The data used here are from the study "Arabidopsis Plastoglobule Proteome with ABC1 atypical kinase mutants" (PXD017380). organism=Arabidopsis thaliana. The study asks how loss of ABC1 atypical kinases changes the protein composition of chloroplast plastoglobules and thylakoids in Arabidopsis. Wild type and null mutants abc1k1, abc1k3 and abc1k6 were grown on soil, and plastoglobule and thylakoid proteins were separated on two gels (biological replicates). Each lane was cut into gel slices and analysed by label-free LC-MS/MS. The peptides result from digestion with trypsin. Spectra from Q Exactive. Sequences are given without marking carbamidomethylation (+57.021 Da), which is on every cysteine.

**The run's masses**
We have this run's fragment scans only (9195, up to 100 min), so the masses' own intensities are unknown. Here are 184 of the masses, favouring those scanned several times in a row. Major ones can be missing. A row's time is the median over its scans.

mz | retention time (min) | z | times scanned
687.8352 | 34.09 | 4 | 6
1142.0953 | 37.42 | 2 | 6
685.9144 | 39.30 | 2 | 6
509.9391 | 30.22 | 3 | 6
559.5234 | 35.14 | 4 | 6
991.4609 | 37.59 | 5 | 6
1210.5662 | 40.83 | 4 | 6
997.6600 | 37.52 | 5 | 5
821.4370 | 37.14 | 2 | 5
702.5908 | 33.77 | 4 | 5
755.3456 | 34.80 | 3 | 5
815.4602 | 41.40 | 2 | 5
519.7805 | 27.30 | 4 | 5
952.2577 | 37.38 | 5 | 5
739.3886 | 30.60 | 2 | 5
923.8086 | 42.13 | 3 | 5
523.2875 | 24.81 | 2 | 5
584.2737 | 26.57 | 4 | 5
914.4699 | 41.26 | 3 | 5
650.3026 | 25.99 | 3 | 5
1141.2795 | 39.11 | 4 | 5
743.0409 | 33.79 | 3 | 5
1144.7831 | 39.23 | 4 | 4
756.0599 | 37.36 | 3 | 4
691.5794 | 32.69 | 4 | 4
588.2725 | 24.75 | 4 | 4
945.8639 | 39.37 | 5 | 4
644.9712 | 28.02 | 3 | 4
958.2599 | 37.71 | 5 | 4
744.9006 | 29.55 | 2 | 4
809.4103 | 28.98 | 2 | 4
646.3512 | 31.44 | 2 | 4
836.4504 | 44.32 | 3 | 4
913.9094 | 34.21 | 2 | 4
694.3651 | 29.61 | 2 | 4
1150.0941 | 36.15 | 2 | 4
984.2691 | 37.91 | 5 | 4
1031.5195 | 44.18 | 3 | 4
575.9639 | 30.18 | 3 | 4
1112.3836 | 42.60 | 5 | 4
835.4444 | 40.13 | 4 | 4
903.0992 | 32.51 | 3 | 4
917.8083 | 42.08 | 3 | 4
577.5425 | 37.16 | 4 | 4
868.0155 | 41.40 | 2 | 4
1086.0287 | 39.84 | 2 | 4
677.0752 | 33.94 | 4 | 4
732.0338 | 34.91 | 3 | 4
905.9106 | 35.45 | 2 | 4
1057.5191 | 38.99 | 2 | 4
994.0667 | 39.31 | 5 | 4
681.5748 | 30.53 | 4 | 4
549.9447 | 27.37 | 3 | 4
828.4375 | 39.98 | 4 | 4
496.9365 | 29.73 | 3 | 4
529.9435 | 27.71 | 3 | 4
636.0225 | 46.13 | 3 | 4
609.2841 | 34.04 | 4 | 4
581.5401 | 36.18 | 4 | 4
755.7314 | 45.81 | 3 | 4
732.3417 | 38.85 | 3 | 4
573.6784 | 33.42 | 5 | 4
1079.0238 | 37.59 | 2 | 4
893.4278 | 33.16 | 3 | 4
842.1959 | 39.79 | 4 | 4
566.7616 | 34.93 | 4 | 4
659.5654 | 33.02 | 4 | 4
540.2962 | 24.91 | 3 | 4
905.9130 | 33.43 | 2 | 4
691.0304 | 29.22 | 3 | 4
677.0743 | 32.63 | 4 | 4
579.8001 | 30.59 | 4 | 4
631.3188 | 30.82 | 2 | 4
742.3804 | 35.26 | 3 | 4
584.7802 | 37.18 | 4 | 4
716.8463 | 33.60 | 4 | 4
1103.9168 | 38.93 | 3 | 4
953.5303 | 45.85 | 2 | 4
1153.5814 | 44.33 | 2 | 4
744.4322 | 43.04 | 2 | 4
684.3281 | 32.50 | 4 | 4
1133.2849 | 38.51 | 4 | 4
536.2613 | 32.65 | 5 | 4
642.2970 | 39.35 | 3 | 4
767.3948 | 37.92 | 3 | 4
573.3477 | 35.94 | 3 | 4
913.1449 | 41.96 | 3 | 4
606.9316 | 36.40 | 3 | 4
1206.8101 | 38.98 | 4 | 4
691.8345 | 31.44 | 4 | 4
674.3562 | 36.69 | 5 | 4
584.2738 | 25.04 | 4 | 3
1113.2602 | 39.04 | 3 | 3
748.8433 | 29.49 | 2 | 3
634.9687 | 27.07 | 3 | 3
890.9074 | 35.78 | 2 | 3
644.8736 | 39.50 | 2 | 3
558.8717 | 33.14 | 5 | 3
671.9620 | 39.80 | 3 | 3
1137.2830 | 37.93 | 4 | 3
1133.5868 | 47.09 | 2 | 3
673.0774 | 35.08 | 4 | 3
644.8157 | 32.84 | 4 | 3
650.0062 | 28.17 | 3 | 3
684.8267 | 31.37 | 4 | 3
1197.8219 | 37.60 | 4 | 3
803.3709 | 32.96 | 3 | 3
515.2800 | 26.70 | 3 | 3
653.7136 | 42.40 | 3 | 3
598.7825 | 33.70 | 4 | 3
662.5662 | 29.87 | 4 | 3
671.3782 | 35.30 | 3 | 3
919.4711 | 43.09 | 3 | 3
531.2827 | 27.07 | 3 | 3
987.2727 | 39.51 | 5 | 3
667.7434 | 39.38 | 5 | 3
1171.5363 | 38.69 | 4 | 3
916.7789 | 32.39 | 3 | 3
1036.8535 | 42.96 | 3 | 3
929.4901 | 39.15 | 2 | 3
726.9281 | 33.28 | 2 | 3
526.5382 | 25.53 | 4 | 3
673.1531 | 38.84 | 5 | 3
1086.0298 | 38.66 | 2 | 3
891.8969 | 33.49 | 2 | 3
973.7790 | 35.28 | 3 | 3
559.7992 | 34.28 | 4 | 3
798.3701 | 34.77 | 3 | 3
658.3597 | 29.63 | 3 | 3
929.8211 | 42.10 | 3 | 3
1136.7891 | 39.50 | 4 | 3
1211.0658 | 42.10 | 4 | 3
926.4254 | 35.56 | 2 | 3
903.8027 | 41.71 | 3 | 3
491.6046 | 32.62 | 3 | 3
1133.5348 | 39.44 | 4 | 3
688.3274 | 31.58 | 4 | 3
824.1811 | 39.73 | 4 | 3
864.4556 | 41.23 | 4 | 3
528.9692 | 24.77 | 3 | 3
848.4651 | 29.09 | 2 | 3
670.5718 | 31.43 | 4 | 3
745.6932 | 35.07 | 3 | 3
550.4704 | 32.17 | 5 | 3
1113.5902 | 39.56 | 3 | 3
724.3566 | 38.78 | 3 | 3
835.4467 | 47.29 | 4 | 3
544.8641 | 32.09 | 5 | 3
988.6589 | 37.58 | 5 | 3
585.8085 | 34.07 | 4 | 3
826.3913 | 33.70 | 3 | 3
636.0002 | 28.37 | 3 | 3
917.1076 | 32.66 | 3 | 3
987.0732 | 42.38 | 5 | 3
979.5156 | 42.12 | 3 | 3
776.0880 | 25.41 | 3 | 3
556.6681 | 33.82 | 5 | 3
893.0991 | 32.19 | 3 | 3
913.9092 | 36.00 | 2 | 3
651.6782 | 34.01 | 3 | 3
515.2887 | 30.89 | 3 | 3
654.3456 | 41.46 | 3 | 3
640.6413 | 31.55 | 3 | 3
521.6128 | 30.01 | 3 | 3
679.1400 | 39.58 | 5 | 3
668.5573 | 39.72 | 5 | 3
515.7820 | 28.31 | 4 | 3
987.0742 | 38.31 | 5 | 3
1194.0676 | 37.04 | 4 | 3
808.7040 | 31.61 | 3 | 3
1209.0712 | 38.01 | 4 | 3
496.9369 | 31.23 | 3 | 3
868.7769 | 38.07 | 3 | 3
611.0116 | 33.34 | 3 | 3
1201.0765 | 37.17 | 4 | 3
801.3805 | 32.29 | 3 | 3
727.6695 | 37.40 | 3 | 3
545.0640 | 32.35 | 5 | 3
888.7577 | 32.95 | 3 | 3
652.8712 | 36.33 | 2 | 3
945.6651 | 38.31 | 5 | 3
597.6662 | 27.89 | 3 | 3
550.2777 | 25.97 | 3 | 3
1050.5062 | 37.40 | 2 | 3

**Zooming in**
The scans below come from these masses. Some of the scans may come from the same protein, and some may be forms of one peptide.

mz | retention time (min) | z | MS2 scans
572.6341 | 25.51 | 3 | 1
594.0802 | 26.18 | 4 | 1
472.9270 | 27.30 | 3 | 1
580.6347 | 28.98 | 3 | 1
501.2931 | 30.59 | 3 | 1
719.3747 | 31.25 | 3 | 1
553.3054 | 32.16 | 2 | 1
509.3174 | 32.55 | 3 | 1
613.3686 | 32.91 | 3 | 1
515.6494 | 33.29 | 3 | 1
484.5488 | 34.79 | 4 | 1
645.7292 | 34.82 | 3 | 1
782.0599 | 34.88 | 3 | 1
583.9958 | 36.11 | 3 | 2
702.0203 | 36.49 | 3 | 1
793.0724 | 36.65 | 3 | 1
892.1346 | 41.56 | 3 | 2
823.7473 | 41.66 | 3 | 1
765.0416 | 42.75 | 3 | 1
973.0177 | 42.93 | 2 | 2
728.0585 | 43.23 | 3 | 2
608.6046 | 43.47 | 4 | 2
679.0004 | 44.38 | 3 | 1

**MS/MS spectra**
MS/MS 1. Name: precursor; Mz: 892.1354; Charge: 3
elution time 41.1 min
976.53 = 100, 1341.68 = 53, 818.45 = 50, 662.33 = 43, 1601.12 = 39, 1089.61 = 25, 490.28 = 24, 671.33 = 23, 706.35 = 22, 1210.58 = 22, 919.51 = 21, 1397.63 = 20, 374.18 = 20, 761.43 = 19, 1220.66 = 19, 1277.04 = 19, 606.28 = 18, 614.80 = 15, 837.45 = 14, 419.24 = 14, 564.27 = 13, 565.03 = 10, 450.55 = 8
Rank 1: EMLMPKDPNATIIMLGTGTGIAPFR
Confidence: 99%
From: Ferredoxin--NADP reductase, leaf isozyme 1, chloroplastic (LFNR1, Q9FKW6)
Fragment annotation:
- b3, 374.18
- y3, 419.24
- y4, 490.28
- b10(2+), 564.27
- b11-NH3(2+), 606.28
- b11(2+), 614.80
- b12-H2O(2+), 662.33
- b12(2+), 671.33
- y7, 761.43
- y8, 818.45
- y9, 919.51
- y10, 976.53
- y11, 1089.61
- b11-H2O, 1210.58
- y12, 1220.66
- b12, 1341.68

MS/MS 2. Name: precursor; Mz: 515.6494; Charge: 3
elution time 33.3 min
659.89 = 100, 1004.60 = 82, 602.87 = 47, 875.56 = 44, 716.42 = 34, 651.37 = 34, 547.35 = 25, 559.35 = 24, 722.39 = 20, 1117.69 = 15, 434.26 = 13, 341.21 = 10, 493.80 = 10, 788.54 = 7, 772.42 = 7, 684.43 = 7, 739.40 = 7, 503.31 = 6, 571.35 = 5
Rank 1: LLNSIESKIILSSK
Confidence: 99%
From: Probable plastid-lipid-associated protein 13, chloroplastic (PAP13, Q8S9M1)
Fragment annotation:
- y4, 434.26
- y9-H2O(2+), 493.80
- y5, 547.35
- y10(2+), 559.35
- y11(2+), 602.87
- y12-NH3(2+), 651.37
- y12(2+), 659.89
- y13(2+), 716.42
- b7-H2O, 739.40
- y7, 788.54
- y8, 875.56
- y9, 1004.60
- y10, 1117.69

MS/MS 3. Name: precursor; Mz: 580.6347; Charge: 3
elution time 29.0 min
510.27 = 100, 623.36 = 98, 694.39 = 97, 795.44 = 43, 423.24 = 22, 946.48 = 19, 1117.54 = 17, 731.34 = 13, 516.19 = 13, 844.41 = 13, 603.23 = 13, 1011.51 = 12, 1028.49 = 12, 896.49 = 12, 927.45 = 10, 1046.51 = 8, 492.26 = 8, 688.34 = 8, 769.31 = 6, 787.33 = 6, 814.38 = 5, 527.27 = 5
Rank 1: IKSPSSEDTTALSTFR
Confidence: 90%
From: Fatty-acid-binding protein 3, chloroplastic (FAP3, Q9C8L2)
Fragment annotation:
- y3, 423.24
- y4-H2O, 492.26
- y4, 510.27
- y5, 623.36
- y6, 694.39
- y7, 795.44
- b8, 844.41
- y8, 896.49
- b9-H2O, 927.45
- y9, 1011.51
- b10-H2O, 1028.49
- b10, 1046.51
- b11, 1117.54

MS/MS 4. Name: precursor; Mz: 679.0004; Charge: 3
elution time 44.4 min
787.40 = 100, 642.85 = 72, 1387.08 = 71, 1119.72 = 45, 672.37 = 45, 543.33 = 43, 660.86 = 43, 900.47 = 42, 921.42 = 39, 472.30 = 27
Rank 1: DVDGKTFWDALDEAISPR
Confidence: 60%
From: Fatty-acid-binding protein 3, chloroplastic (FAP3, Q9C8L2), if the peptide is right
Fragment annotation:
- y5, 543.33
- y6, 672.37
- y7, 787.40
- y8, 900.47

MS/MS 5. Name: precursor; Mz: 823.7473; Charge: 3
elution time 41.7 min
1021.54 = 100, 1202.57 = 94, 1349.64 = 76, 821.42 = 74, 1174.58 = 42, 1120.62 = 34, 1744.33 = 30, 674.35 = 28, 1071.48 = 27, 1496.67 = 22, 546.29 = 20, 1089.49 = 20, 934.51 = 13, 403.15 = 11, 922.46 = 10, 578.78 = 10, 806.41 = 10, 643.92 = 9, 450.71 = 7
Rank 1: SADEIQRDSSLFVSIFQAQAEK
Confidence: 90%
From: Fatty-acid-binding protein 3, chloroplastic (FAP3, Q9C8L2)
Fragment annotation:
- b4, 403.15
- y5, 546.29
- y6, 674.35
- y7, 821.42
- y8, 934.51
- y9, 1021.54
- b10-H2O, 1071.48
- b10, 1089.49
- a11, 1174.58
- b11, 1202.57
- b12, 1349.64

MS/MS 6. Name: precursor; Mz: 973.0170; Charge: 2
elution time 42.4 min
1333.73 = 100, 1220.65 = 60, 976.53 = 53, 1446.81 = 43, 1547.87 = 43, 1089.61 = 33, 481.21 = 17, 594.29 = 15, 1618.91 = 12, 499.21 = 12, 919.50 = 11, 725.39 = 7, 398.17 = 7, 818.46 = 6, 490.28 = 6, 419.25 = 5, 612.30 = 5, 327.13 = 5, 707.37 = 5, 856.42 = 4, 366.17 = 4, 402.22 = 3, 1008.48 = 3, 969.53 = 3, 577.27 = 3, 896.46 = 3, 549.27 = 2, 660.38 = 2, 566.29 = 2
Relative to scan 1, the neutral mass is about 729.36 Da lighter. The peaks in common include scan 1's y4, y8, y9, y10, y11 and y12. Moved by the same mass: that scan's b12 to 612.30 (b6 here).
Rank 1: DPNATIIMLGTGTGIAPFR
Confidence: 99%
From: Ferredoxin--NADP reductase, leaf isozyme 1, chloroplastic (LFNR1, Q9FKW6)
Fragment annotation:
- b3, 327.13
- b4, 398.17
- b5-H2O, 481.21
- y4, 490.28
- b5, 499.21
- b6-H2O, 594.29
- b6, 612.30
- y6, 660.38
- b7-H2O, 707.37
- b7, 725.39
- y8, 818.46
- b8, 856.42
- y9, 919.50
- b9, 969.53
- y10, 976.53
- y11, 1089.61
- y12, 1220.65
- y13, 1333.73
- y14, 1446.81
- y15, 1547.87
- y16, 1618.91

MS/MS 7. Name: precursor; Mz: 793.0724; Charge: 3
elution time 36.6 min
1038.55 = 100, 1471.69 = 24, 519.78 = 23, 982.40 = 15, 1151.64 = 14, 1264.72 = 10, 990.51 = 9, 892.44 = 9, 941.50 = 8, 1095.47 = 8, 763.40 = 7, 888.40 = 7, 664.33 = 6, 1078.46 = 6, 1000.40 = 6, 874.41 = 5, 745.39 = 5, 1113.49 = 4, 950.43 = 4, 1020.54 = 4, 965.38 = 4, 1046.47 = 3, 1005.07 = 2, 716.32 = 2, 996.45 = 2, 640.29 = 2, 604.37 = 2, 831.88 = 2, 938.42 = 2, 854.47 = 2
Rank 1: YTDSNNGFTLLIPSSYTKVEK
Confidence: 90%
From: PsbP domain-containing protein 2, chloroplastic (PPD2, Q8VY52)
Fragment annotation:
- y9(2+), 519.78
- y5, 604.37
- internal PSSYTK, 664.33
- y7, 854.47
- y8, 941.50
- b9-H2O, 982.40
- b9, 1000.40
- y9-H2O, 1020.54
- y9, 1038.55
- b10-H2O, 1095.47
- b10, 1113.49
- y10, 1151.64
- y11, 1264.72

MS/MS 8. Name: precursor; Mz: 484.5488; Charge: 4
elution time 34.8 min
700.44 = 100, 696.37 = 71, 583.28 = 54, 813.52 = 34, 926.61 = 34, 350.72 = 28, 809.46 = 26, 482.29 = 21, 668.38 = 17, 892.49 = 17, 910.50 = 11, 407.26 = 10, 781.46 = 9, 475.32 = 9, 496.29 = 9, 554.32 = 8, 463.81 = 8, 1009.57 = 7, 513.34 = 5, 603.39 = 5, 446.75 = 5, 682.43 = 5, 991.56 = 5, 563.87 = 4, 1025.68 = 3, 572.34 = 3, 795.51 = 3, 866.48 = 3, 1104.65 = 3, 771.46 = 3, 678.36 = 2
Rank 1: AERPELLTVILPQSLKK
Confidence: 99%
From: hypothetical protein (AN1_LOCUS16367, A0A654FJC0)
Fragment annotation:
- y6(2+), 350.72
- y7(2+), 407.26
- b8-H2O(2+), 446.75
- y8(2+), 463.81
- y4, 475.32
- b9-H2O(2+), 496.29
- y9(2+), 513.34
- internal PELLT, 554.32
- y10(2+), 563.87
- b5, 583.28
- y5, 603.39
- a6, 668.38
- b6-H2O, 678.36
- y6-H2O, 682.43
- b6, 696.37
- y6, 700.44
- a7, 781.46
- y7-H2O, 795.51
- b7, 809.46
- y7, 813.52
- b8-H2O, 892.49
- b8, 910.50
- y8, 926.61
- b9-H2O, 991.56
- b9, 1009.57
- y9, 1025.68
- b10-H2O, 1104.65

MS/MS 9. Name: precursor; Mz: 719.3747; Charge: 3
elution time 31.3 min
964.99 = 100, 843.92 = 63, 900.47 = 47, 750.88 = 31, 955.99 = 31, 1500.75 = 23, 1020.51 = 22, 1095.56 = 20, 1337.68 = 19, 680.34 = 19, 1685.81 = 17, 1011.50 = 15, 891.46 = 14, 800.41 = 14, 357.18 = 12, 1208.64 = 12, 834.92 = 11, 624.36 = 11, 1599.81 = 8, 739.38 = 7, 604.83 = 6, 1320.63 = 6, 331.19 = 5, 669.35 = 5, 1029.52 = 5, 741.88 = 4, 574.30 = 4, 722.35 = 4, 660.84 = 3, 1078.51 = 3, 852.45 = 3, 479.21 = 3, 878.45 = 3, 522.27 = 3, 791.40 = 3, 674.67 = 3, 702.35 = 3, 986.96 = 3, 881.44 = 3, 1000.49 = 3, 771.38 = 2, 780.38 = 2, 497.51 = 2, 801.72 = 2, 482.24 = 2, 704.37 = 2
Rank 1: VQELSVYEINELDRHSPK
Confidence: 99%
From: Allene oxide cyclase 2, chloroplastic (AOC2, Q9LS02)
Fragment annotation:
- y3, 331.19
- b3, 357.18
- internal SVYE, 479.21
- y10(2+), 604.83
- y5, 624.36
- y11-NH3(2+), 660.84
- y11(2+), 669.35
- y6-NH3, 722.35
- y6, 739.38
- y12-H2O(2+), 741.88
- y12(2+), 750.88
- y13-H2O(2+), 791.40
- y13(2+), 800.41
- y14-H2O(2+), 834.92
- y14(2+), 843.92
- y15-H2O(2+), 891.46
- y15(2+), 900.47
- y16-H2O(2+), 955.99
- y16(2+), 964.99
- y17-NH3(2+), 1020.51
- y9, 1095.56
- y10, 1208.64
- y11, 1337.68
- y12, 1500.75
- y13, 1599.81

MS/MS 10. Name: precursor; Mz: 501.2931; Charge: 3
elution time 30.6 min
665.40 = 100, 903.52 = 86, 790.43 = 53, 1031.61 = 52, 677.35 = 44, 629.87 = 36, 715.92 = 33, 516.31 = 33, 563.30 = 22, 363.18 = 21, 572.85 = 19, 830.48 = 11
Rank 1: ATANIKLLNSIESK
Confidence: 99%
From: Probable plastid-lipid-associated protein 13, chloroplastic (PAP13, Q8S9M1)
Fragment annotation:
- y9(2+), 516.31
- y5, 563.30
- y10(2+), 572.85
- y11(2+), 629.87
- y12(2+), 665.40
- y6, 677.35
- y13(2+), 715.92
- y7, 790.43
- y8, 903.52
- y9, 1031.61

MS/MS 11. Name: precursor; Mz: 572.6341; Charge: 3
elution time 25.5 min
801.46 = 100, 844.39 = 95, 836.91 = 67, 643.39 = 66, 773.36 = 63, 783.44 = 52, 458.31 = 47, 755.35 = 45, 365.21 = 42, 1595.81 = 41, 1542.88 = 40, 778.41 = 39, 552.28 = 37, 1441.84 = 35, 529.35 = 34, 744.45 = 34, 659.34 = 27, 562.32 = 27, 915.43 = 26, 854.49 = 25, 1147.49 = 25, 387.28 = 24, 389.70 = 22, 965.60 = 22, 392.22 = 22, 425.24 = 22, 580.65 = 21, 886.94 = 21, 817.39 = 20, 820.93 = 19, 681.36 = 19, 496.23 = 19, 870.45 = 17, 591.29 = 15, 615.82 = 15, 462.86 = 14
Rank 1: NHIYTSGAAGTNAAVIR
Confidence: 99%
From: hypothetical protein (AN1_LOCUS16367, A0A654FJC0)
Fragment annotation:
- y3, 387.28
- y8-H2O(2+), 392.22
- y4, 458.31
- y5, 529.35
- y6, 643.39
- y7, 744.45
- b7-H2O, 755.35
- b7, 773.36
- y8-H2O, 783.44
- y8, 801.46
- b8, 844.39
- y9-H2O, 854.49
- b9, 915.43

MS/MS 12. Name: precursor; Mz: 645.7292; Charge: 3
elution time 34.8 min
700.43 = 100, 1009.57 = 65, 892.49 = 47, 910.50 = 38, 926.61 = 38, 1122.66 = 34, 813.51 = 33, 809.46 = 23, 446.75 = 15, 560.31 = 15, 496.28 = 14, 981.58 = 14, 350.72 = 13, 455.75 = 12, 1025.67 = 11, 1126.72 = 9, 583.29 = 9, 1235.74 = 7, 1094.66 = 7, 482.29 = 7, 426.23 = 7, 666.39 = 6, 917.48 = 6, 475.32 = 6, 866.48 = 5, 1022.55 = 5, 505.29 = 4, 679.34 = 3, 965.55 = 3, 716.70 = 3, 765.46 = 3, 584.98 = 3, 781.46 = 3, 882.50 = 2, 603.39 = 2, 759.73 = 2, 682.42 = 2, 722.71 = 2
Same neutral mass as scan 8, at another charge and at about the same time. The peaks in common include scan 8's b9, y4, y5, y6, y6(2+), y7, y8 and y9.
Rank 1: AERPELLTVILPQSLKK
Confidence: 99%
From: hypothetical protein (AN1_LOCUS16367, A0A654FJC0)
Fragment annotation:
- y6(2+), 350.72
- internal LPQS, 426.23
- b8-H2O(2+), 446.75
- b8(2+), 455.75
- y4, 475.32
- b9-H2O(2+), 496.28
- b9(2+), 505.29
- b5, 583.29
- y5, 603.39
- b6-NH3, 679.34
- y6-H2O, 682.42
- y6, 700.43
- a7, 781.46
- b7, 809.46
- y7, 813.51
- b8-H2O, 892.49
- b8, 910.50
- y8, 926.61
- a9, 981.58
- b9, 1009.57
- y9, 1025.67
- a10, 1094.66
- b10, 1122.66
- y10, 1126.72
- b11, 1235.74

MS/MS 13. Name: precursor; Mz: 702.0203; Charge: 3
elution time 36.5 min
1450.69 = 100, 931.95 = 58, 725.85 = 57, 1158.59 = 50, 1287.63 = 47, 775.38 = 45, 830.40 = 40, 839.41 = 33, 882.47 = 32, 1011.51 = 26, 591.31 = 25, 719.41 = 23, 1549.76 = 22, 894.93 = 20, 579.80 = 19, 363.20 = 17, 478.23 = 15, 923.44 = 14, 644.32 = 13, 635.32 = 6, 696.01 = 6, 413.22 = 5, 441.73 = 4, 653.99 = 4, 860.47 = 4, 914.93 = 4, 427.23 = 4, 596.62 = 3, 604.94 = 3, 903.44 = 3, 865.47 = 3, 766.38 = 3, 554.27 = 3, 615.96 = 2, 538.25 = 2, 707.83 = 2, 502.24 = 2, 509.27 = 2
Rank 1: AGLGQQVYEFEYKIDSTR
Confidence: 99%
From: PsbP domain-containing protein 2, chloroplastic (PPD2, Q8VY52)
Fragment annotation:
- y3, 363.20
- b5, 427.23
- y7(2+), 441.73
- y9(2+), 579.80
- y5, 591.31
- y10(2+), 644.32
- precursor-H2O(3+), 696.01
- y6, 719.41
- y11(2+), 725.85
- y12-H2O(2+), 766.38
- y12(2+), 775.38
- y13-H2O(2+), 830.40
- y13(2+), 839.41
- y7, 882.47
- y14-NH3(2+), 894.93
- y14(2+), 903.44
- b16(2+), 914.93
- y15-NH3(2+), 923.44
- y15(2+), 931.95
- y8, 1011.51
- y9, 1158.59
- y10, 1287.63
- y11, 1450.69
- y12, 1549.76

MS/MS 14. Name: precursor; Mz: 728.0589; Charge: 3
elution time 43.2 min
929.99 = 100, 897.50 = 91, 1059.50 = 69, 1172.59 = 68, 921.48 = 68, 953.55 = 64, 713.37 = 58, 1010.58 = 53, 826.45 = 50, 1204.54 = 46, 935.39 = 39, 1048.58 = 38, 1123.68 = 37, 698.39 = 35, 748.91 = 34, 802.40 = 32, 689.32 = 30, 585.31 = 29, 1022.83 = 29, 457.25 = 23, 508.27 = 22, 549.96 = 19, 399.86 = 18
Rank 1: VPDVDYIQELLAIQQQGPR
Confidence: 99%
From: hypothetical protein (AN1_LOCUS16367, A0A654FJC0)
Fragment annotation:
- y4, 457.25
- y5, 585.31
- b6, 689.32
- y6, 713.37
- b7, 802.40
- y7, 826.45
- y8, 897.50
- y9, 1010.58
- b9, 1059.50
- y10, 1123.68
- b10, 1172.59

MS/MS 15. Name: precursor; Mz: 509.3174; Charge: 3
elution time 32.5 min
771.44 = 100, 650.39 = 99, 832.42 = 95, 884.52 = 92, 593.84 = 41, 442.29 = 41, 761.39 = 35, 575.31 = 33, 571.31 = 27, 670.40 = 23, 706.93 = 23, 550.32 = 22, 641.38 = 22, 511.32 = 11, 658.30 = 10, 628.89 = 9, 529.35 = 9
Rank 1: IILSSKLTVEGPLR
Confidence: 99%
From: Probable plastid-lipid-associated protein 13, chloroplastic (PAP13, Q8S9M1)
Fragment annotation:
- y10(2+), 550.32
- y5, 571.31
- y11(2+), 593.84
- y12-H2O(2+), 641.38
- y12(2+), 650.39
- y13(2+), 706.93
- y7, 771.44
- y8, 884.52

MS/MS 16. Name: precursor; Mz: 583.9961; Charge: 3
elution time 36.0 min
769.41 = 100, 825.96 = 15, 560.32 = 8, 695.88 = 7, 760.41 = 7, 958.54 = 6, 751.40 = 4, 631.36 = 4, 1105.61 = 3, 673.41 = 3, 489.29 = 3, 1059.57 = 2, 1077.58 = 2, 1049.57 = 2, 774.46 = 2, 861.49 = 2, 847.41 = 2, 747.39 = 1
Rank 1: VIFERFPSTLANLSR
Confidence: 99%
From: Probable plastid-lipid-associated protein 13, chloroplastic (PAP13, Q8S9M1)
Fragment annotation:
- y4, 489.29
- y5, 560.32
- y11(2+), 631.36
- y6, 673.41
- y12(2+), 695.88
- y13-H2O(2+), 760.41
- y13(2+), 769.41
- y7, 774.46
- y14(2+), 825.96
- y8, 861.49
- y9, 958.54
- b9-H2O, 1059.57
- b9, 1077.58
- y10, 1105.61

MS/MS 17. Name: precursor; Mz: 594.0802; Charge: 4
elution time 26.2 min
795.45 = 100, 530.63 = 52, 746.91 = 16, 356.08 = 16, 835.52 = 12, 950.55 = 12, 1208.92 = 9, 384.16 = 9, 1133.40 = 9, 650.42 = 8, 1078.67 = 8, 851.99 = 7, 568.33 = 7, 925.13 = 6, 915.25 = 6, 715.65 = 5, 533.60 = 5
Rank 1: EGQSIGVIPEGIDKN(deam)GKPHKLR
Confidence: 85%
From: Ferredoxin--NADP reductase, leaf isozyme 1, chloroplastic (LFNR1, Q9FKW6)
Fragment annotation:
- b4-H2O, 384.16
- y14(3+), 530.63
- y15(3+), 568.33
- y5, 650.42
- y13(2+), 746.91
- y14(2+), 795.45
- y7, 835.52
- y15(2+), 851.99
- y8, 950.55
- y9, 1078.67

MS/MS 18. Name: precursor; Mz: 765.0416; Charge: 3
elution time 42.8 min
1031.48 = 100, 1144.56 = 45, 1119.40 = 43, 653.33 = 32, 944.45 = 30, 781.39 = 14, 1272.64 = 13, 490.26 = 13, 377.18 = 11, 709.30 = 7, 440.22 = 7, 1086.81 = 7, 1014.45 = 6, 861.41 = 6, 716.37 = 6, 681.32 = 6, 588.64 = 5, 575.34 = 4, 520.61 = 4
Rank 1: YTDESLVAAAQLSYQYISDR
Confidence: 90%
From: Chaperone protein ClpC1, chloroplastic (CLPC1, Q9FI56)
Fragment annotation:
- y3, 377.18
- y4, 490.26
- y5, 653.33
- b6, 709.30
- y6, 781.39
- b8-H2O, 861.41
- y7, 944.45
- y8-NH3, 1014.45
- y8, 1031.48
- y9, 1144.56

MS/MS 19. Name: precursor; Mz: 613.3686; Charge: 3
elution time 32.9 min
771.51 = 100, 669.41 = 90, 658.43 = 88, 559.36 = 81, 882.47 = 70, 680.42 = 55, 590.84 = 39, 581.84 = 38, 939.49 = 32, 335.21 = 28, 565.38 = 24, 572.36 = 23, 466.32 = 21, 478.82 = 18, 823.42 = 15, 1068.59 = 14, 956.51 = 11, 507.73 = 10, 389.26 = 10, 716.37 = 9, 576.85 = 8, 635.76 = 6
Rank 1: RLPVVDSDGKLVGIITR
Confidence: 99%
From: CBS domain-containing protein CBSX1, chloroplastic (CBSX1, O23193)
Fragment annotation:
- b4, 466.32
- y9(2+), 478.82
- y5, 559.36
- b5, 565.38
- b11-H2O(2+), 581.84
- b11(2+), 590.84
- y6, 658.43
- b6, 680.42
- y7, 771.51
- b8, 882.47
- b9, 939.49

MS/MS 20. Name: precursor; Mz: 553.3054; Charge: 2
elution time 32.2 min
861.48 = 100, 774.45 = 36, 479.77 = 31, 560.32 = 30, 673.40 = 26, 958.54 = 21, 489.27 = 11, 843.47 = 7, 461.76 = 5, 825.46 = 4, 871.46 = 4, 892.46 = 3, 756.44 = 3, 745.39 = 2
Relative to scan 16, this peptide measures about 644.37 Da lighter. Recurring here: scan 16's y4, y5, y6, y7, y8 and y9.
Rank 1: FPSTLANLSR
Confidence: 99%
From: Probable plastid-lipid-associated protein 13, chloroplastic (PAP13, Q8S9M1)
Fragment annotation:
- y9(2+), 479.77
- y4, 489.27
- y5, 560.32
- y6, 673.40
- y7-H2O, 756.44
- y7, 774.45
- y8-H2O, 843.47
- y8, 861.48
- y9, 958.54

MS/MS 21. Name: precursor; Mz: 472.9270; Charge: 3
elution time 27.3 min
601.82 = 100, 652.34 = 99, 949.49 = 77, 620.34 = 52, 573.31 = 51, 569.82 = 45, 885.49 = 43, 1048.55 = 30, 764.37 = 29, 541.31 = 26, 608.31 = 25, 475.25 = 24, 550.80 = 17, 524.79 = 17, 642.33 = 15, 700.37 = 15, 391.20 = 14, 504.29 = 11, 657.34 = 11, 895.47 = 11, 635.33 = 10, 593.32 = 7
Rank 1: ITGPVGKEMLM(ox)PK
Confidence: 50%
Other possibilities: LTGPVGKEMLM(ox)PK (confidence 50%)
From: Ferredoxin--NADP reductase, leaf isozyme 1, chloroplastic (LFNR1, Q9FKW6) (or a close relative)
Fragment annotation under the best match:
- y3, 391.20
- y8(2+), 475.25
- y4, 504.29
- y11-CH4SO(2+), 569.82
- y10(2+), 573.31
- y11(2+), 601.82
- y12-CH4SO(2+), 620.34
- y5, 635.33
- internal PVGKEM, 642.33
- y12(2+), 652.34
- y6-CH4SO, 700.37
- y6, 764.37
- y8-CH4SO, 885.49
- b9-H2O, 895.47
- y8, 949.49
- y9, 1048.55

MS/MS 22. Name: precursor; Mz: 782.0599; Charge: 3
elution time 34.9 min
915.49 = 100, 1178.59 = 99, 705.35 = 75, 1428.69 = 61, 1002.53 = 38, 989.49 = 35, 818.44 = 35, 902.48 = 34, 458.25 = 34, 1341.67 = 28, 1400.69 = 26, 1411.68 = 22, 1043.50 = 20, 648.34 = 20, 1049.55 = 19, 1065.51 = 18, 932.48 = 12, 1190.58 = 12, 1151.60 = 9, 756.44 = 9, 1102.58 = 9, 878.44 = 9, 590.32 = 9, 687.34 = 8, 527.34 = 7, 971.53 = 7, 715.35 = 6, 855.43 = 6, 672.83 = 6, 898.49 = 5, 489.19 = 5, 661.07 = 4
Rank 1: LGISRYPDFEYSPLGGSGAGTAK with an M+1 precursor
Confidence: 90%
From: Uncharacterized protein (At5g62140, A0A654GDA3)
Fragment annotation:
- y11(2+), 458.25
- b5, 527.34
- y8, 648.34
- y9-H2O, 687.34
- y9, 705.35
- y10, 818.44
- b8, 902.48
- y11, 915.49
- y12, 1002.53
- b9, 1049.55
- b10, 1178.59
- b11, 1341.67
- a12, 1400.69
- b12-NH3, 1411.68
- b12, 1428.69

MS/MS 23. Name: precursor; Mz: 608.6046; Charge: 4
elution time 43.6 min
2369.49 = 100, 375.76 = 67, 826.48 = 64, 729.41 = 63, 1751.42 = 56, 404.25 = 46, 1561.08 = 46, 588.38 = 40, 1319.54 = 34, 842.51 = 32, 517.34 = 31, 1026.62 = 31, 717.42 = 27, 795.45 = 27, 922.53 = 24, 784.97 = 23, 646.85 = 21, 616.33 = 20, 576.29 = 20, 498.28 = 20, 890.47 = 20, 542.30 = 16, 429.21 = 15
Rank 1: LSAKESLLLALKDAGGFEALVTGK
Confidence: 90%
From: Probable plastid-lipid-associated protein 13, chloroplastic (PAP13, Q8S9M1)
Fragment annotation:
- y4, 404.25
- y5, 517.34
- y6, 588.38
- b6, 616.33
- y13(2+), 646.85
- y7, 717.42
- b7, 729.41
- y16(2+), 795.45
- b8, 842.51
- b18(2+), 922.53
- b10, 1026.62

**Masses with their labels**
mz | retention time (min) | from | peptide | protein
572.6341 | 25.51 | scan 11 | NHIYTSGAAGTNAAVIR | hypothetical protein (A0A654FJC0)
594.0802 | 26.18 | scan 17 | EGQSIGVIPEGIDKN(deam)GKPHKLR | LFNR1
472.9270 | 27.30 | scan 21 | ITGPVGKEMLM(ox)PK (I or L uncertain) | LFNR1 (or a close relative)
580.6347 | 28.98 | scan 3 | IKSPSSEDTTALSTFR | FAP3
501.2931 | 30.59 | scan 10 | ATANIKLLNSIESK | PAP13
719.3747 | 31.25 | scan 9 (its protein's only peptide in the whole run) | VQELSVYEINELDRHSPK | AOC2 (rests on one peptide)
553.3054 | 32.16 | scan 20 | FPSTLANLSR | PAP13
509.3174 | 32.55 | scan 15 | IILSSKLTVEGPLR | PAP13
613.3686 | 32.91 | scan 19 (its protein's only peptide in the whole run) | RLPVVDSDGKLVGIITR | CBSX1 (rests on one peptide)
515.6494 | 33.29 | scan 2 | LLNSIESKIILSSK | PAP13
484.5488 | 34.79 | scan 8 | AERPELLTVILPQSLKK | hypothetical protein (A0A654FJC0)
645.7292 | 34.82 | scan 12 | AERPELLTVILPQSLKK | hypothetical protein (A0A654FJC0)
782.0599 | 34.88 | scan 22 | LGISRYPDFEYSPLGGSGAGTAK with an M+1 precursor | Uncharacterized protein (A0A654GDA3)
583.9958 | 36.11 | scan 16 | VIFERFPSTLANLSR | PAP13
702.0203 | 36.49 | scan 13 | AGLGQQVYEFEYKIDSTR | PPD2
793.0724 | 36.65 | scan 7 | YTDSNNGFTLLIPSSYTKVEK | PPD2
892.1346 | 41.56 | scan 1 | EMLMPKDPNATIIMLGTGTGIAPFR | LFNR1
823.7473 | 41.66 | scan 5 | SADEIQRDSSLFVSIFQAQAEK | FAP3
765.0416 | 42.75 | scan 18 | YTDESLVAAAQLSYQYISDR | CLPC1
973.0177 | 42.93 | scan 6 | DPNATIIMLGTGTGIAPFR | LFNR1
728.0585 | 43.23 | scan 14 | VPDVDYIQELLAIQQQGPR | hypothetical protein (A0A654FJC0)
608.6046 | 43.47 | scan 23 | LSAKESLLLALKDAGGFEALVTGK | PAP13
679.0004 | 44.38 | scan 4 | DVDGKTFWDALDEAISPR (uncertain) | FAP3, if the peptide is right

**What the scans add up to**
- Scans 1, 6, 17 and 21: 4 peptides of Ferredoxin--NADP reductase, leaf isozyme 1, chloroplastic (LFNR1, Q9FKW6). These scans cover residues 118-139 and 193-224 of its 360 residues. 1 of the peptides could also come from a close relative.
- Scans 2, 10, 15, 16, 20 and 23: 6 peptides of Probable plastid-lipid-associated protein 13, chloroplastic (PAP13, Q8S9M1). These scans cover residues 69-92, 144-158 and 170-197 of its 299 residues.
- Scans 3 and 5: 2 peptides of Fatty-acid-binding protein 3, chloroplastic (FAP3, Q9C8L2). These scans cover residues 147-168 and 195-210 of its 287 residues. Scan 4 may belong here too.
- Scans 7 and 13: 2 peptides of PsbP domain-containing protein 2, chloroplastic (PPD2, Q8VY52). These scans cover residues 78-98 and 162-179 of its 232 residues.
- Scans 8, 11, 12 and 14: 3 peptides of hypothetical protein (AN1_LOCUS16367, A0A654FJC0). These scans cover residues 128-146, 176-192 and 197-213 of its 288 residues.